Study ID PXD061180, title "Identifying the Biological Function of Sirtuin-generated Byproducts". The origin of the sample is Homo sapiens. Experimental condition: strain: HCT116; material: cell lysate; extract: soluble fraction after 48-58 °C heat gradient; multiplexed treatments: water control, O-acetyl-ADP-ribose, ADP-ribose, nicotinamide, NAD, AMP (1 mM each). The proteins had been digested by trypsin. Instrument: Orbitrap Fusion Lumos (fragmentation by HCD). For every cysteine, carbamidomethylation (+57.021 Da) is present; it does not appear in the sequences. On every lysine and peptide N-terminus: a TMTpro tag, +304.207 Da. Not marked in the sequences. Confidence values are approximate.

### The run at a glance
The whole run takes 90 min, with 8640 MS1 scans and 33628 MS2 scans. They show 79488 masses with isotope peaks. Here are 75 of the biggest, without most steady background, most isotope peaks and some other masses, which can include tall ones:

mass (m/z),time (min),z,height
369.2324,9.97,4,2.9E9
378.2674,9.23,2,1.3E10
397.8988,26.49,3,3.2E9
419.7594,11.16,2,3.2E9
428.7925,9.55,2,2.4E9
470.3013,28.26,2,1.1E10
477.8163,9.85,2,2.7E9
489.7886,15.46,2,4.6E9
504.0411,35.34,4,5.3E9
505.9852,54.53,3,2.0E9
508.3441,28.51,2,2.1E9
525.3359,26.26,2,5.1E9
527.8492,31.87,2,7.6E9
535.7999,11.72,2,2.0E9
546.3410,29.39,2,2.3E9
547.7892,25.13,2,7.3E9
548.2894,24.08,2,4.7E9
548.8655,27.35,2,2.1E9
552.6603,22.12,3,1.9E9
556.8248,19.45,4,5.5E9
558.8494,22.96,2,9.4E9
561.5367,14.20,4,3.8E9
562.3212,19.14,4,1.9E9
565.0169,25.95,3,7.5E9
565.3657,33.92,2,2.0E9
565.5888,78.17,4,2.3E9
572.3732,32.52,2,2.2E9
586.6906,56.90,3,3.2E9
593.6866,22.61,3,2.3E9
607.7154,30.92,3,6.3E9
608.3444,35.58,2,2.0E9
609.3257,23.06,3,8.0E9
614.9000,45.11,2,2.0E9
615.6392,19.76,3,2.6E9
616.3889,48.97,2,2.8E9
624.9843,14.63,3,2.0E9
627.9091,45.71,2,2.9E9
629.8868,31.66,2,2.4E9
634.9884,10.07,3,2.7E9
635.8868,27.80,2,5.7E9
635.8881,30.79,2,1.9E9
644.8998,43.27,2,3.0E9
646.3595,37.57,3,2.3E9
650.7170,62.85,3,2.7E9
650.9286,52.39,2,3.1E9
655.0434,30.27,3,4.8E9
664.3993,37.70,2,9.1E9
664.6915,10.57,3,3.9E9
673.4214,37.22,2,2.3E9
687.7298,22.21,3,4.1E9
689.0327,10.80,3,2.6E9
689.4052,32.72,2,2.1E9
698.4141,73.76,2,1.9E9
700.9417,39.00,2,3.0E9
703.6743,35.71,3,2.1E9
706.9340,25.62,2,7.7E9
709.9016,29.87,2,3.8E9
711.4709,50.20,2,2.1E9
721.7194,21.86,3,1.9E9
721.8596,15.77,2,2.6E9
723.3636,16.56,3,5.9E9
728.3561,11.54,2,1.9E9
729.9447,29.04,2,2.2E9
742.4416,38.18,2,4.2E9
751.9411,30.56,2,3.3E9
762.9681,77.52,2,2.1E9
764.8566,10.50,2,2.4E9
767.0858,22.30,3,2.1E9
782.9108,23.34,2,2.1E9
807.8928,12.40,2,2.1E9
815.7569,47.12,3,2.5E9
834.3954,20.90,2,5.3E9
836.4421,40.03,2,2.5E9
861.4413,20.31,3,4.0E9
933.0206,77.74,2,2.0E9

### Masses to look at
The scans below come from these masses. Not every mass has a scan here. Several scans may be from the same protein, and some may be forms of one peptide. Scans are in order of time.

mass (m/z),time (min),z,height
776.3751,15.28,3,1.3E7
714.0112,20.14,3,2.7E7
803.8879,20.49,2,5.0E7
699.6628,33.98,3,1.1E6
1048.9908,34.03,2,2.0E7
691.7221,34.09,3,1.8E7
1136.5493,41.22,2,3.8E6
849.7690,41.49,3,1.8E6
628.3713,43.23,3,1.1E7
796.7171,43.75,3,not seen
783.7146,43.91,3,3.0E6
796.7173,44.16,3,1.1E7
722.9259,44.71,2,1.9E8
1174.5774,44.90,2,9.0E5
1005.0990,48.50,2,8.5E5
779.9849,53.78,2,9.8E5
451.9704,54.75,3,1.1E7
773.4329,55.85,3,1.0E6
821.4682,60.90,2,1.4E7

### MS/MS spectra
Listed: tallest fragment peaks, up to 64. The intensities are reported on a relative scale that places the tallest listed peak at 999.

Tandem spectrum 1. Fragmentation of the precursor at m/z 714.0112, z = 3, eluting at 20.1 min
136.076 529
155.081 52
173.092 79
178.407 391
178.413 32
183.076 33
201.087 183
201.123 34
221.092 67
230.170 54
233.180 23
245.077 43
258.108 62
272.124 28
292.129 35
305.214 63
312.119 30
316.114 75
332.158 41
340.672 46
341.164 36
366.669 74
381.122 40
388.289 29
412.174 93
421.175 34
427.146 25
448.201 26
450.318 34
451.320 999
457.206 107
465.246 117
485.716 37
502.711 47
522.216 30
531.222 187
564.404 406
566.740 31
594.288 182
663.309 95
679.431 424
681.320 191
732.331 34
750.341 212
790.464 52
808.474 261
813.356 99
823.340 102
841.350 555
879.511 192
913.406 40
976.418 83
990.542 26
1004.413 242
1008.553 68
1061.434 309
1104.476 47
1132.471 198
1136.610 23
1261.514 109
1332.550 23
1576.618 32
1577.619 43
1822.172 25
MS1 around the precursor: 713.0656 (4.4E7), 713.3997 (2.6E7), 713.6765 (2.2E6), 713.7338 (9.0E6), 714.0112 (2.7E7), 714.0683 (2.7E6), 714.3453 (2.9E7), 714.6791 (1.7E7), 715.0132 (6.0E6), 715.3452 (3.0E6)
Peak identities: y1 +K (451.320); y2 +I (564.404); y3 +D (679.431); y4 +E (808.474); y5 +A (879.511); y6 +E (1008.553); y8 +GA (1136.610); b1 +C (465.246); b2 +E (594.288); b3 +S (681.320); b4 +C (841.350); b5 +Y (1004.413); b6 +G (1061.434); b7 +A (1132.471); b8 +E (1261.514); b9 +A (1332.550); b11 +ED (1576.618); y4-H2O (790.464); y6-H2O (990.542); b3-H2O (663.309); b4-H2O (823.340); a4 (813.356); a5 (976.418); a7 (1104.476); internal AE-CO (173.092); internal AE-H2O (183.076); internal AE (201.087); internal YG (221.092); internal ED (245.077); internal GAE (258.108); internal AEA (272.124); internal YGA (292.129); internal AED (316.114); internal CYG (381.122); internal YGAE (421.175); Y immonium (136.076); tag ion (305.214); b11 isotope (1577.619)
Ranked matches:
1) CESCYGAEAEDIK	0.99
Protein: Endoplasmic reticulum-Golgi intermediate compartment protein 3 (ERGIC3, Q9Y282)

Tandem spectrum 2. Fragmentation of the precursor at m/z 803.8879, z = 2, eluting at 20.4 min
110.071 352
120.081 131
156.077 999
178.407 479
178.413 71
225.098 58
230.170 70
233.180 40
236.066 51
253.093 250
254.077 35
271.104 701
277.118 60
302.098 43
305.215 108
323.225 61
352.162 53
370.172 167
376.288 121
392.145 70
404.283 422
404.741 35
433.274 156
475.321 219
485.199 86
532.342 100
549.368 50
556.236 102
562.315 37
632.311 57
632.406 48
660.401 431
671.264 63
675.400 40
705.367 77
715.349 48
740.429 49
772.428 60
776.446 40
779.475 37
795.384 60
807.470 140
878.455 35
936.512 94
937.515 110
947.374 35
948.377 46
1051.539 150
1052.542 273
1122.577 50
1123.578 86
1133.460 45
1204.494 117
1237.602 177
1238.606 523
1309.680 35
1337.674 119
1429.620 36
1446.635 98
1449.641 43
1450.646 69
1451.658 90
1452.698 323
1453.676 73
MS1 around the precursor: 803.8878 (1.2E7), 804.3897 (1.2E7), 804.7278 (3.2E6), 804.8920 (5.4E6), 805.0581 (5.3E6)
Peak identities: y1 +H (156.077); y2 +D (271.104); y3 +V (370.172); y4 +D (485.199); y5 +A (556.236); y6 +D (671.264); y8 +FE (947.374); b1 +V (404.283); b2 +A (475.321); b3 +G (532.342); b4 +Q (660.401); b5 +F (807.470); b6 +E (936.512); b7 +D (1051.539); b8 +A (1122.577); b9 +D (1237.602); y2-H2O (253.093); y3-H2O (352.162); a1 (376.288); a4 (632.406); a5 (779.475); internal FE (277.118); internal DAD (302.098); internal FED (392.145); H immonium (110.071); F immonium (120.081); tag ion (305.215); b6 isotope (937.515)
Ranked matches:
1) VAGQFEDADVDH	0.99
Protein: Methylosome subunit pICln (CLNS1A, P54105)

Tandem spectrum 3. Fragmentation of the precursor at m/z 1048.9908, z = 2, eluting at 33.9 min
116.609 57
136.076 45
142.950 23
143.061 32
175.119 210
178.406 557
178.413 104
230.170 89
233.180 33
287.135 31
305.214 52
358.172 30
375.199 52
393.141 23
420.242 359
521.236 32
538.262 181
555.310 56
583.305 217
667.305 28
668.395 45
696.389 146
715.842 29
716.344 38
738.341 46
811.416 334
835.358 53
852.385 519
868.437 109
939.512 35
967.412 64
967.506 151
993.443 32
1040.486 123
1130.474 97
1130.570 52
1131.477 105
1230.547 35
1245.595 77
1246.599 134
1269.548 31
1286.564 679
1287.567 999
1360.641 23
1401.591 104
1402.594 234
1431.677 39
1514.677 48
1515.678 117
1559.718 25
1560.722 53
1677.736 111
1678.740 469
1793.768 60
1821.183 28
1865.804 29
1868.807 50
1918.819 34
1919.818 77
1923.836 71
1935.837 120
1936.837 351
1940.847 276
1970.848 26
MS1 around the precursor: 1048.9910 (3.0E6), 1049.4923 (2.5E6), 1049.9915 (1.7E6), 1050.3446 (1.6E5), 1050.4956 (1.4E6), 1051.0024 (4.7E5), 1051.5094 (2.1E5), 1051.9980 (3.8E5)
Peak identities: y1 +R (175.119); y3 +AE (375.199); y4 +Y (538.262); y5 +E (667.305); y6 +A (738.341); y7 +N (852.385); y8 +D (967.412); y9 +Y (1130.474); y11 +GV (1286.564); y12 +D (1401.591); y13 +I (1514.677); y14 +Y (1677.736); b1 +D (420.242); b2 +Y (583.305); b3 +I (696.389); b4 +D (811.416); b5 +G (868.437); b6 +V (967.506); b7 +Y (1130.570); b8 +D (1245.595); b11 +NAE (1559.718); y2-NH3 (287.135); y3-NH3 (358.172); y4-NH3 (521.236); y7-NH3 (835.358); y11-NH3 (1269.548); a2 (555.310); a3 (668.395); a6 (939.512); prec-NH3++ (1040.486); internal YDN (393.141); Y immonium (136.076); tag ion (305.214); y9 isotope (1131.477); y11 isotope (1287.567)
Ranked matches:
1) DYIDGVYDNAEYAER	0.99
Protein: CD109 antigen (CD109, Q6YHK3)

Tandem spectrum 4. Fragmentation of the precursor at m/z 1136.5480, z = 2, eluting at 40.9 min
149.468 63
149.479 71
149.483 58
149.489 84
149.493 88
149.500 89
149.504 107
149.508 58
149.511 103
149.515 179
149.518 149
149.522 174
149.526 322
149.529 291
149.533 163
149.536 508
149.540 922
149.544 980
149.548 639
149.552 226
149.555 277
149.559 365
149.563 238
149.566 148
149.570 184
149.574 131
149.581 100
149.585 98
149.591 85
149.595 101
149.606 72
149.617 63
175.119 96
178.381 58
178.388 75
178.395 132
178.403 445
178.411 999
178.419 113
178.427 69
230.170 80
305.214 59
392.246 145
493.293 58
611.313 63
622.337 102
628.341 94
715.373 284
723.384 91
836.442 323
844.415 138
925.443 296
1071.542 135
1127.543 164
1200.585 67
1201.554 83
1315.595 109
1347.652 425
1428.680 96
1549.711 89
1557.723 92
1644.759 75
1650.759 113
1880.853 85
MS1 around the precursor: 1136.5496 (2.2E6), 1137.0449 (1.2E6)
Peak identities: y1 +R (175.119); y5 (628.341); y6 +S (715.373); y7 +E (844.415); y9 +NI (1071.542); y10 +E (1200.585); y11 +F (1347.652); y13 +SD (1549.711); y14 +T (1650.759); y16 +TE (1880.853); b1 +S (392.246); b2 +T (493.293); b3 +E (622.337); b4 +T (723.384); b6 +SD (925.443); b8 +FE (1201.554); b9 +N (1315.595); b10 +I (1428.680); b11 +E (1557.723); b12 +S (1644.759); y5-NH3 (611.313); prec-H2O++ (1127.543); tag ion (305.214)
Ranked matches:
1) STETSDFENIESPLNER	0.99
Protein: Ubiquitin carboxyl-terminal hydrolase 47 (USP47, Q96K76)

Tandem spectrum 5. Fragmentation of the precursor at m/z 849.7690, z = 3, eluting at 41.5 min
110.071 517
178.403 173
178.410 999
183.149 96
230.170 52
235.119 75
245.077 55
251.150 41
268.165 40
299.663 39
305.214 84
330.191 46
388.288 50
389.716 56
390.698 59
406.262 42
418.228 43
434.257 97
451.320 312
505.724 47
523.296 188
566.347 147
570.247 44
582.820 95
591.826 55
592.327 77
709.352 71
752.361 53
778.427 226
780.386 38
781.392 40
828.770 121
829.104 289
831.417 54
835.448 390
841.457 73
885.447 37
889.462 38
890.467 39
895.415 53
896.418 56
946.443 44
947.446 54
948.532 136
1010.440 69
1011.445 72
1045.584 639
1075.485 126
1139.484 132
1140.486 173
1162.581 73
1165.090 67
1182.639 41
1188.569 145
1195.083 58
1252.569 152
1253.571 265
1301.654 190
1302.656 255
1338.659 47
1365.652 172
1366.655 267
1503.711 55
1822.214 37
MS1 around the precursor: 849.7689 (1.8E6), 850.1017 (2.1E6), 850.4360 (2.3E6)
Peak identities: y1 +K (451.320); y2 +D (566.347); y4 +PD (778.427); y4++ (389.716); y5 +G (835.448); y5++ (418.228); y6 +L (948.532); y7 +P (1045.584); y7++ (523.296); y8 +H (1182.639); y8++ (591.826); b1 +E (434.257); b3 +M(+15.99)Q (709.352); b4 +A (780.386); b5 +D (895.415); b6 +D (1010.440); b7 +E (1139.484); b8 +L (1252.569); b9 +L (1365.652); b13++ (885.447); y8-H2O++ (582.820); b5-CH4SO (831.417); b6-CH4SO (946.443); b7-CH4SO (1075.485); b8-CH4SO (1188.569); b9-CH4SO (1301.654); a1 (406.262); internal HP (235.119); internal DE (245.077); internal LH (251.150); internal PLG (268.165); H immonium (110.071); tag ion (305.214); y8++ isotope (592.327); b5 isotope (896.418); b6 isotope (1011.445); b7 isotope (1140.486); b9-CH4SO isotope (1302.656); b9 isotope (1366.655)
Ranked matches:
1) EM(+15.99)QADDELLHPLGPDDK	0.99
Protein: Serine/threonine-protein kinase RIO2 (RIOK2, Q9BVS4)

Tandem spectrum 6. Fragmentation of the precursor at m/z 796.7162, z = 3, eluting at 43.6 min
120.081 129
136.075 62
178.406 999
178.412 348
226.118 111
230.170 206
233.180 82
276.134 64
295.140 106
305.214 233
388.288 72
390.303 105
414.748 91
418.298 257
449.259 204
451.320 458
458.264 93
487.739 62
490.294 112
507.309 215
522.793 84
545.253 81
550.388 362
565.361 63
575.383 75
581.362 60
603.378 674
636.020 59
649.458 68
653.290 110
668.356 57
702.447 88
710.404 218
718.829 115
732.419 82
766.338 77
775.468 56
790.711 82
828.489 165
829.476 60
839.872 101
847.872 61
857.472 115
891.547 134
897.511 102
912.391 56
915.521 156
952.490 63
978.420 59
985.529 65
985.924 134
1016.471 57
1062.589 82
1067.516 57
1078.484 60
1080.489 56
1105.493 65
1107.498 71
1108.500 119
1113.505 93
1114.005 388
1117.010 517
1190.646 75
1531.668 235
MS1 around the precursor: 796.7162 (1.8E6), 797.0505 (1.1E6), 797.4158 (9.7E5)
Peak identities: y1 +K (451.320); y2 +N (565.361); y5++ +E(+21.98)EE (487.739); y6++ +D (545.253); y8++ +TD (653.290); y10 +PE (1531.668); y10++ (766.338); y11++ +F (839.872); y13++ +YE (985.924); b1 +I (418.298); b2 +Y (581.362); b3 +E (710.404); b4 +F (857.472); a1 (390.303); a4 (829.476); prec-H2O+++ (790.711); F immonium (120.081); Y immonium (136.075); tag ion (305.214)
Ranked matches:
1) IYEFPETDDEEENK and a sodium ion in place of a proton (+21.982 Da), position not fixed by the fragments	0.90
Protein: Septin-7 (SEPTIN7, Q16181)

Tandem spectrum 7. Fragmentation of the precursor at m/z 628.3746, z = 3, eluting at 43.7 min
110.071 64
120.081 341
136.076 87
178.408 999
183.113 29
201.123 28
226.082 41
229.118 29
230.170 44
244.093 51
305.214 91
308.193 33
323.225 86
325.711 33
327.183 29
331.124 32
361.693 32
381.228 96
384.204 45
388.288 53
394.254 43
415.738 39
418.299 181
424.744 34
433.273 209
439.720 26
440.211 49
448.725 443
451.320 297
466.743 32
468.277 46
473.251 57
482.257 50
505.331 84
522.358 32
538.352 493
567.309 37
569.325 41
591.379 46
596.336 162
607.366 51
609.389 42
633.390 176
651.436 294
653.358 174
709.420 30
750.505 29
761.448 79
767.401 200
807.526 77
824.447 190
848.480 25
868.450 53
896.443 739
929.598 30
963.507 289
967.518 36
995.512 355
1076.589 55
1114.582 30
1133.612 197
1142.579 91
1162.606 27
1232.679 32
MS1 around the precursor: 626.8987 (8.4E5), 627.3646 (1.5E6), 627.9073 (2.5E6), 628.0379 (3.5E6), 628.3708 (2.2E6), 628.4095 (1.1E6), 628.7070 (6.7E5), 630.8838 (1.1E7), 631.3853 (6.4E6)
Peak identities: y1 +K (451.320); y2 +S (538.352); y3 +I (651.436); y4 +V (750.505); y5 +G (807.526); b1 +L (418.299); b2 +S (505.331); b3 +Q (633.390); b4 +Q (761.448); b5 +S (848.480); b6 +D (963.507); b7 +L (1076.589); b8 +G (1133.612); b9 +V (1232.679); internal QSD (331.124); tag ion (305.214)
Ranked matches:
1) LSQQSDLGVISK	0.99
Protein: CD109 antigen (CD109, Q6YHK3)

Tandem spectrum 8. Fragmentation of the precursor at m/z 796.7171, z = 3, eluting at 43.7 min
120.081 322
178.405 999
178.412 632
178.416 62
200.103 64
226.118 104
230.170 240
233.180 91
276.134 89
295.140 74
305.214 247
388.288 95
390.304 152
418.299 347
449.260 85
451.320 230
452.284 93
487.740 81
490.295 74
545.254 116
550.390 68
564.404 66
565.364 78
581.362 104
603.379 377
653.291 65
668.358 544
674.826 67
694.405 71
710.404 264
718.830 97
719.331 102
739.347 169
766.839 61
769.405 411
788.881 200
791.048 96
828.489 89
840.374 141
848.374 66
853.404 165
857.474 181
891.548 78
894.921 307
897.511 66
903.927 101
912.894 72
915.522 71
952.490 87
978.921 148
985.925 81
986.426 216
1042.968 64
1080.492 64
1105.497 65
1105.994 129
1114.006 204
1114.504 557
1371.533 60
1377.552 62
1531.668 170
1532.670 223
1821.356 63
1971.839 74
The same precursor as scan 6 and at about the same time. A modification may sit on another residue here, which would move the fragments between the two sites. The peaks in common include that scan's b3, b4, y1, y2, y6++, y8++, y10 and y13++.
Peak identities: y1 +K (451.320); y2 +N (565.364); y3 +E (694.405); y5 +EE (952.490); y6++ +D(+21.98) (545.254); y8++ +TD (653.291); y10 +PE (1531.668); y13++ +YEF (985.925); b1 +I (418.299); b2 +Y (581.362); b3 +E (710.404); b4 +F (857.474); a1 (390.304); prec-NH3+++ (791.048); F immonium (120.081); tag ion (305.214); y10 isotope (1532.670)
Ranked matches:
1) IYEFPETDDEEENK plus a sodium ion in place of a proton (+21.982 Da), site not determined	0.90
Protein: Septin-7 (SEPTIN7, Q16181)

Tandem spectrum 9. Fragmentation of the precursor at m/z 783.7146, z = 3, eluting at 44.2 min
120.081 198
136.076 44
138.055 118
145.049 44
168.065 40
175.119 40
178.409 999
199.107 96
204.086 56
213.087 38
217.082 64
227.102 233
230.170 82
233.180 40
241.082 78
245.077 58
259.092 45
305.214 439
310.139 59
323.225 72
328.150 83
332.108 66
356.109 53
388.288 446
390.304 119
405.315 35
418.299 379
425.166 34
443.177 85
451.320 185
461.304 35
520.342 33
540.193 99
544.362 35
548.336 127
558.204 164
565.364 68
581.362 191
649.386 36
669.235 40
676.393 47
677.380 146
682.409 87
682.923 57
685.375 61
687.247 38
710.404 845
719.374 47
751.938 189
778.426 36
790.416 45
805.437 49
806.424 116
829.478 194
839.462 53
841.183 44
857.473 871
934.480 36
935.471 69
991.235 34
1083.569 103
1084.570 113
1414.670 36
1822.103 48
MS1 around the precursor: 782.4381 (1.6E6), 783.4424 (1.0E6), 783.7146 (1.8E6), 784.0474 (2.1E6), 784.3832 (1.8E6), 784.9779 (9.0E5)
Relative to scan 6, the neutral mass is about 39.00 Da lighter. Recurring here: that scan's b1, b2, b3, b4 and y1.
Peak identities: y1 +K (451.320); y2 +N(-17.03) (548.336); y3 +E (677.380); y4 +E (806.424); y5 +E (935.471); b1 +I (418.299); b2 +Y (581.362); b3 +E (710.404); b4 +F (857.473); b6 +PE (1083.569); b9 +TDD (1414.670); b4-H2O (839.462); a1 (390.304); a3 (682.409); a4 (829.478); internal PE-CO (199.107); internal TD (217.082); internal PE (227.102); internal EE-H2O (241.082); internal DE (245.077); internal EE (259.092); internal PET-H2O (310.139); internal PET (328.150); internal TDD (332.108); internal EEN(-17.03) (356.109); internal PETD (443.177); internal PETDD (558.204); internal PETDDE (687.247); F immonium (120.081); Y immonium (136.076); tag ion (305.214); b6 isotope (1084.570)
Ranked matches:
1) IYEFPETDDEEEN(-17.03)K	0.65
Protein: Septin-7 (SEPTIN7, Q16181), if the peptide is right

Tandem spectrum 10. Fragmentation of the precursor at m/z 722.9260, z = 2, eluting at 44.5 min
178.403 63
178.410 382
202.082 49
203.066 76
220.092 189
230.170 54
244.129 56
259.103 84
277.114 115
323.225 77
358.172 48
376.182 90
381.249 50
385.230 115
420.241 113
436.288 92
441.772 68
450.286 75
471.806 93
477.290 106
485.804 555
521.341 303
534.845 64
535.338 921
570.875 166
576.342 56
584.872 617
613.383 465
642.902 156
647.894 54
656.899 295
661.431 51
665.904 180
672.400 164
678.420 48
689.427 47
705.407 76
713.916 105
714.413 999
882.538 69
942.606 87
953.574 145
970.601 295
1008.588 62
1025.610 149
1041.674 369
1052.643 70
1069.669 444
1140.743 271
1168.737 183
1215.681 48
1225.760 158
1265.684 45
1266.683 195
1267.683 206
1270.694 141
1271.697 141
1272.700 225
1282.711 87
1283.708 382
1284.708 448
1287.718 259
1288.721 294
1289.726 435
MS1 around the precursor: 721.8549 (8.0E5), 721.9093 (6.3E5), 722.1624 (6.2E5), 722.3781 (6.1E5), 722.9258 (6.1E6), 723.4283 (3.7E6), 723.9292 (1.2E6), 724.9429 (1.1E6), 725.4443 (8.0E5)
Peak identities: y2 +SN (220.092); y3 +G (277.114); y4 +V (376.182); y10 (1025.610); b1 +D (420.241); b2 +R (576.342); b3 +L (689.427); b5++ +PL (450.286); b6 +A (970.601); b6++ (485.804); b7 +V (1069.669); b7++ (535.338); b8 +V (1168.737); b8++ (584.872); b9 +G (1225.760); b9++ (613.383); b10++ +S (656.899); y2-H2O (202.082); y2-NH3 (203.066); y3-H2O (259.103); y4-H2O (358.172); y10-NH3 (1008.588); b3-NH3 (672.400); b5-NH3 (882.538); b5-NH3++ (441.772); b6-NH3 (953.574); b6-NH3++ (477.290); b7-NH3 (1052.643); b10-H2O++ (647.894); a3 (661.431); a6 (942.606); a7 (1041.674); a8 (1140.743); prec-H2O++ (713.916); prec-NH3++ (714.413); internal VGS (244.129); internal PLAV (381.249)
Ranked matches:
1) DRLPLAVVGSN	0.99
Protein: Septin-7 (SEPTIN7, Q16181)

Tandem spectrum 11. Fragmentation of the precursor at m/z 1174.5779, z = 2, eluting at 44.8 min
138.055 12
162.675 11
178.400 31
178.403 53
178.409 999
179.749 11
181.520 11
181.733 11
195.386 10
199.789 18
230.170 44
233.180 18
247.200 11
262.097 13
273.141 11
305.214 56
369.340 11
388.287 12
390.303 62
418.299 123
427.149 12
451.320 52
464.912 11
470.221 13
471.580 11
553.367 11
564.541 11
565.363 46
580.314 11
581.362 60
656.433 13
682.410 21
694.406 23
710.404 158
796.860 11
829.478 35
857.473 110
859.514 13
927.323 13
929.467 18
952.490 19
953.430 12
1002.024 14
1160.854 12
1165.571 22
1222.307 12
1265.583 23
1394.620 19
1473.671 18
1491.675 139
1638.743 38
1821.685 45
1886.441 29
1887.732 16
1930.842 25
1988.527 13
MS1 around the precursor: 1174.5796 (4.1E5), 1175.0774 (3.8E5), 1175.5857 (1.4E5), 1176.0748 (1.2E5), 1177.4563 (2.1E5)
Peak identities: y1 +K (451.320); y2 +N (565.363); y3 +E (694.406); y5 +EE (952.490); y8 +T(-18.01)DD (1265.583); y9 +E (1394.620); y10 +P (1491.675); y11 +F (1638.743); y13 +YE (1930.842); b1 +I (418.299); b2 +Y (581.362); b3 +E (710.404); b4 +F (857.473); y10-H2O (1473.671); a1 (390.303); a2 (553.367); a3 (682.410); a4 (829.478); prec-H2O++ (1165.571); tag ion (305.214)
Ranked matches:
1) IYEFPET(-18.01)DDEEENK	0.30
2) IYEFPETD(-18.01)DEEENK	0.25
3) IYEFPETDD(-18.01)EEENK	0.25
Protein: Septin-7 (SEPTIN7, Q16181)

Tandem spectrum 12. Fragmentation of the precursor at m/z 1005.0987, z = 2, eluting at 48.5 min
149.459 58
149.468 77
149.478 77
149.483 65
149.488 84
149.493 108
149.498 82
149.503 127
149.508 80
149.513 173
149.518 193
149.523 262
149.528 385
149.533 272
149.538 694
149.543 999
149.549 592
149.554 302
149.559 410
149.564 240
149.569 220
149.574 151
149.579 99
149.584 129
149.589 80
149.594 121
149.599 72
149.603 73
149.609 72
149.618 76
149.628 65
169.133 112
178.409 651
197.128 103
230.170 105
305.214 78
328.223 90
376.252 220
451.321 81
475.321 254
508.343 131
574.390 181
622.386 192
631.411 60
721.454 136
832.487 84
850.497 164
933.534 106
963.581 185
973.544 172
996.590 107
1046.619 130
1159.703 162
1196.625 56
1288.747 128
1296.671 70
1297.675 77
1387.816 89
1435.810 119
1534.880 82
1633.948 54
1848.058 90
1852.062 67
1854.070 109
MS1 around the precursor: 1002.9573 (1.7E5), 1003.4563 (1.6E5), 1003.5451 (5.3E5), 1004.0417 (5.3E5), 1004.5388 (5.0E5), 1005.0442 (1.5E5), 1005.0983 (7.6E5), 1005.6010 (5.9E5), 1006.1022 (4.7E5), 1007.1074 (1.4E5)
Peak identities: y1 +K (451.321); y2 +G (508.343); y3 +N (622.386); y4 +V (721.454); y5 +E (850.497); y6 +I (963.581); y11 (1435.810); y12 +V (1534.880); y13 +V (1633.948); b1 +A (376.252); b2 +V (475.321); b3 +V (574.390); b4 +G (631.411); b6 +SN (832.487); b7 +T (933.534); b8 +I (1046.619); b9 +I (1159.703); b10 +E (1288.747); b11 +V (1387.816); prec-NH3++ (996.590); internal TII (328.223); tag ion (305.214)
Ranked matches:
1) AVVGSNTIIEVNGK	0.99
Protein: Septin-7 (SEPTIN7, Q16181)

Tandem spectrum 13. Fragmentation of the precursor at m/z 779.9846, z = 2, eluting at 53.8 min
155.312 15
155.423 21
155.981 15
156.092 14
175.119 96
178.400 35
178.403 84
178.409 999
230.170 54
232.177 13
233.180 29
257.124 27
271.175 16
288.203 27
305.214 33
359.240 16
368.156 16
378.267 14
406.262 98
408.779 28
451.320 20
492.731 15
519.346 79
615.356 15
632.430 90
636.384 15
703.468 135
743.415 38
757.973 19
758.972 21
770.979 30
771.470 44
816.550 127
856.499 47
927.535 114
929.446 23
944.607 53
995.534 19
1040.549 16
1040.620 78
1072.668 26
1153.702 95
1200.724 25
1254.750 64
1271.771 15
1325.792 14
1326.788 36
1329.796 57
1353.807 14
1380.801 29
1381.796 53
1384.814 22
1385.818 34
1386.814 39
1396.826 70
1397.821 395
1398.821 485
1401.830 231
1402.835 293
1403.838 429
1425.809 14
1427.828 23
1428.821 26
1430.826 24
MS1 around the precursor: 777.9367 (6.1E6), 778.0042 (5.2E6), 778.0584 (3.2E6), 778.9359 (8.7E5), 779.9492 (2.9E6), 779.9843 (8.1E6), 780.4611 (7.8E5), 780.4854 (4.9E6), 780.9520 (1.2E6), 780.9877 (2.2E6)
Peak identities: y1 +R (175.119); y2 +L (288.203); y3 +A (359.240); y5 +QQ (615.356); y6 +Q (743.415); y7 +I (856.499); y8 +A (927.535); y9 +L (1040.620); y10 +L (1153.702); b1 +T (406.262); b2 +L (519.346); b3 +L (632.430); b4 +A (703.468); b5 +I (816.550); b6 +Q (944.607); b7 +Q (1072.668); b8 +Q (1200.724); b9 +A (1271.771); y2-NH3 (271.175); a1 (378.267); prec-H2O++ (770.979); prec-NH3++ (771.470); tag ion (305.214)
Ranked matches:
1) TLLAIQQQALR	0.99
Protein: Angiomotin-like protein 2 (AMOTL2, Q9Y2J4)

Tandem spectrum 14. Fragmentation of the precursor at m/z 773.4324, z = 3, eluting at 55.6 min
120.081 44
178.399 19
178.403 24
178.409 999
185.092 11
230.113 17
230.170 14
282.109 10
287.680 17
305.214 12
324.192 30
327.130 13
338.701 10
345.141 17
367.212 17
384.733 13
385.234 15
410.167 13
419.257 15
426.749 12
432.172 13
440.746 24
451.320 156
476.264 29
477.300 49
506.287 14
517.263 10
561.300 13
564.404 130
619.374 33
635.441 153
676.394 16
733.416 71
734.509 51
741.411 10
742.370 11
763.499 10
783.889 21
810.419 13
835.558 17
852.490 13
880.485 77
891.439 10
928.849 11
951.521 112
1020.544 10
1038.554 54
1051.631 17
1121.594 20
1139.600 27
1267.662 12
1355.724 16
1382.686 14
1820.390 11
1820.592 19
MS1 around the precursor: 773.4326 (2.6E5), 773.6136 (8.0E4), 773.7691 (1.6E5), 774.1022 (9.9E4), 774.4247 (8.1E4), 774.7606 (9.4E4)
Peak identities: y1 +K (451.320); y2 +L (564.404); y3 +A (635.441); y4 +V (734.509); y5 +T (835.558); y7 +DT (1051.631); b1 +N (419.257); b2 +S (506.287); b3 +L (619.374); b4 +G (676.394); b5 +G (733.416); b6 +F (880.485); b7 +A (951.521); b8 +S (1038.554); b9 +T (1139.600); b10 +Q (1267.662); b11 +D (1382.686); b8-H2O (1020.544); b9-H2O (1121.594); a6 (852.490); internal TQ (230.113); internal TQD-H2O (327.130); internal TQD (345.141); internal STQD (432.172); F immonium (120.081); tag ion (305.214)
Ranked matches:
1) NSLGGFASTQDTTVALK	0.99
Protein: CD109 antigen (CD109, Q6YHK3)

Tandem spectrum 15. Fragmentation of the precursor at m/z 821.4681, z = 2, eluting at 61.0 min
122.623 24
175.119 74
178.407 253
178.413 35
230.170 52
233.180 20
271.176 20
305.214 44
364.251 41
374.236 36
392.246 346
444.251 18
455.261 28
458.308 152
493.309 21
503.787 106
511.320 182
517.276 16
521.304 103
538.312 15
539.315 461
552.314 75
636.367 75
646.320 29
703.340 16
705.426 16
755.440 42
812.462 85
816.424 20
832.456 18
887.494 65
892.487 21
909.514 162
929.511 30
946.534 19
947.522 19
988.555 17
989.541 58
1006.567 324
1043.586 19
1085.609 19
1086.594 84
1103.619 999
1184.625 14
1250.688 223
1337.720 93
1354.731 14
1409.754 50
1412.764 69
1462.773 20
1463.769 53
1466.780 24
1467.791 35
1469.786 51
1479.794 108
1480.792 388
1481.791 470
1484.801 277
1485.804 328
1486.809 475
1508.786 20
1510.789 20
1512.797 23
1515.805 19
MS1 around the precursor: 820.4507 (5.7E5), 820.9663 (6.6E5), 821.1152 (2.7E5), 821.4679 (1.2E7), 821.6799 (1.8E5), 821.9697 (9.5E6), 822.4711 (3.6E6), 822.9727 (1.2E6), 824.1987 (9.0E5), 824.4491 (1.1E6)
Peak identities: y1 +R (175.119); y4 +GLL (458.308); y7 +PAE (755.440); y8 +G (812.462); y9 +P (909.514); y9++ (455.261); y10 +P (1006.567); y10++ (503.787); y11 +P (1103.619); y11++ (552.314); y12 +F (1250.688); b1 +S (392.246); b2 +F (539.315); b3 +P (636.367); b6 +PPG (887.494); b9 +PAE (1184.625); b11 +GL (1354.731); y2-NH3 (271.176); y9-NH3 (892.487); y10-H2O (988.555); y10-NH3 (989.541); y11-H2O (1085.609); y11-NH3 (1086.594); b2-H2O (521.304); a1 (364.251); a2 (511.320); internal PPPGPA (517.276); tag ion (305.214)
Ranked matches:
1) SFPPPGPAEGLLR	0.99
Protein: Methylosome subunit pICln (CLNS1A, P54105)

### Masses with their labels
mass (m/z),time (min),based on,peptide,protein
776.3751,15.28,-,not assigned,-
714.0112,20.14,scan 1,CESCYGAEAEDIK,ERGIC3
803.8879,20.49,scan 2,VAGQFEDADVDH,CLNS1A
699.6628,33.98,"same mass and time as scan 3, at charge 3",DYIDGVYDNAEYAER,CD109
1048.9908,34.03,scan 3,DYIDGVYDNAEYAER,CD109
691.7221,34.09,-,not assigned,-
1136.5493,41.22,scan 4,STETSDFENIESPLNER,USP47
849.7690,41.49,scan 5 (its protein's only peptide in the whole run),EM(+15.99)QADDELLHPLGPDDK,RIOK2 (rests on one peptide)
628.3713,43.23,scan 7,LSQQSDLGVISK,CD109
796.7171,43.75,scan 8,"IYEFPETDDEEENK and a sodium ion in place of a proton (+21.982 Da), position not fixed by the fragments",SEPTIN7
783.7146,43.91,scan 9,IYEFPETDDEEEN(-17.03)K (uncertain),"SEPTIN7, if the peptide is right"
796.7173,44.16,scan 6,IYEFPETDDEEENK + a sodium ion in place of a proton (+21.982 Da) (site open),SEPTIN7
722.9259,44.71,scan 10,DRLPLAVVGSN,SEPTIN7
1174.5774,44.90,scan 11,IYEFPET(-18.01)DDEEENK (site uncertain),SEPTIN7
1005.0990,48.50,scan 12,AVVGSNTIIEVNGK,SEPTIN7
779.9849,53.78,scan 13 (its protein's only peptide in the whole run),TLLAIQQQALR,AMOTL2 (rests on one peptide)
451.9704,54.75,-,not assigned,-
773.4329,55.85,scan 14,NSLGGFASTQDTTVALK,CD109
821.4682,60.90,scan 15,SFPPPGPAEGLLR,CLNS1A

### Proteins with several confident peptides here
- Scans 2 and 15: 2 peptides of Methylosome subunit pICln (CLNS1A, P54105). These scans cover residues 6-18 and 226-237 of its 237 residues.
- Scans 3, 7 and 14: 3 peptides of CD109 antigen (CD109, Q6YHK3). These scans cover residues 180-191, 649-663 and 1173-1189 of its 1445 residues.
- Scans 6, 8, 10, 11 and 12: 3 peptides of Septin-7 (SEPTIN7, Q16181). These scans cover residues 222-235 and 242-260 of its 437 residues. Scan 9 may belong here too.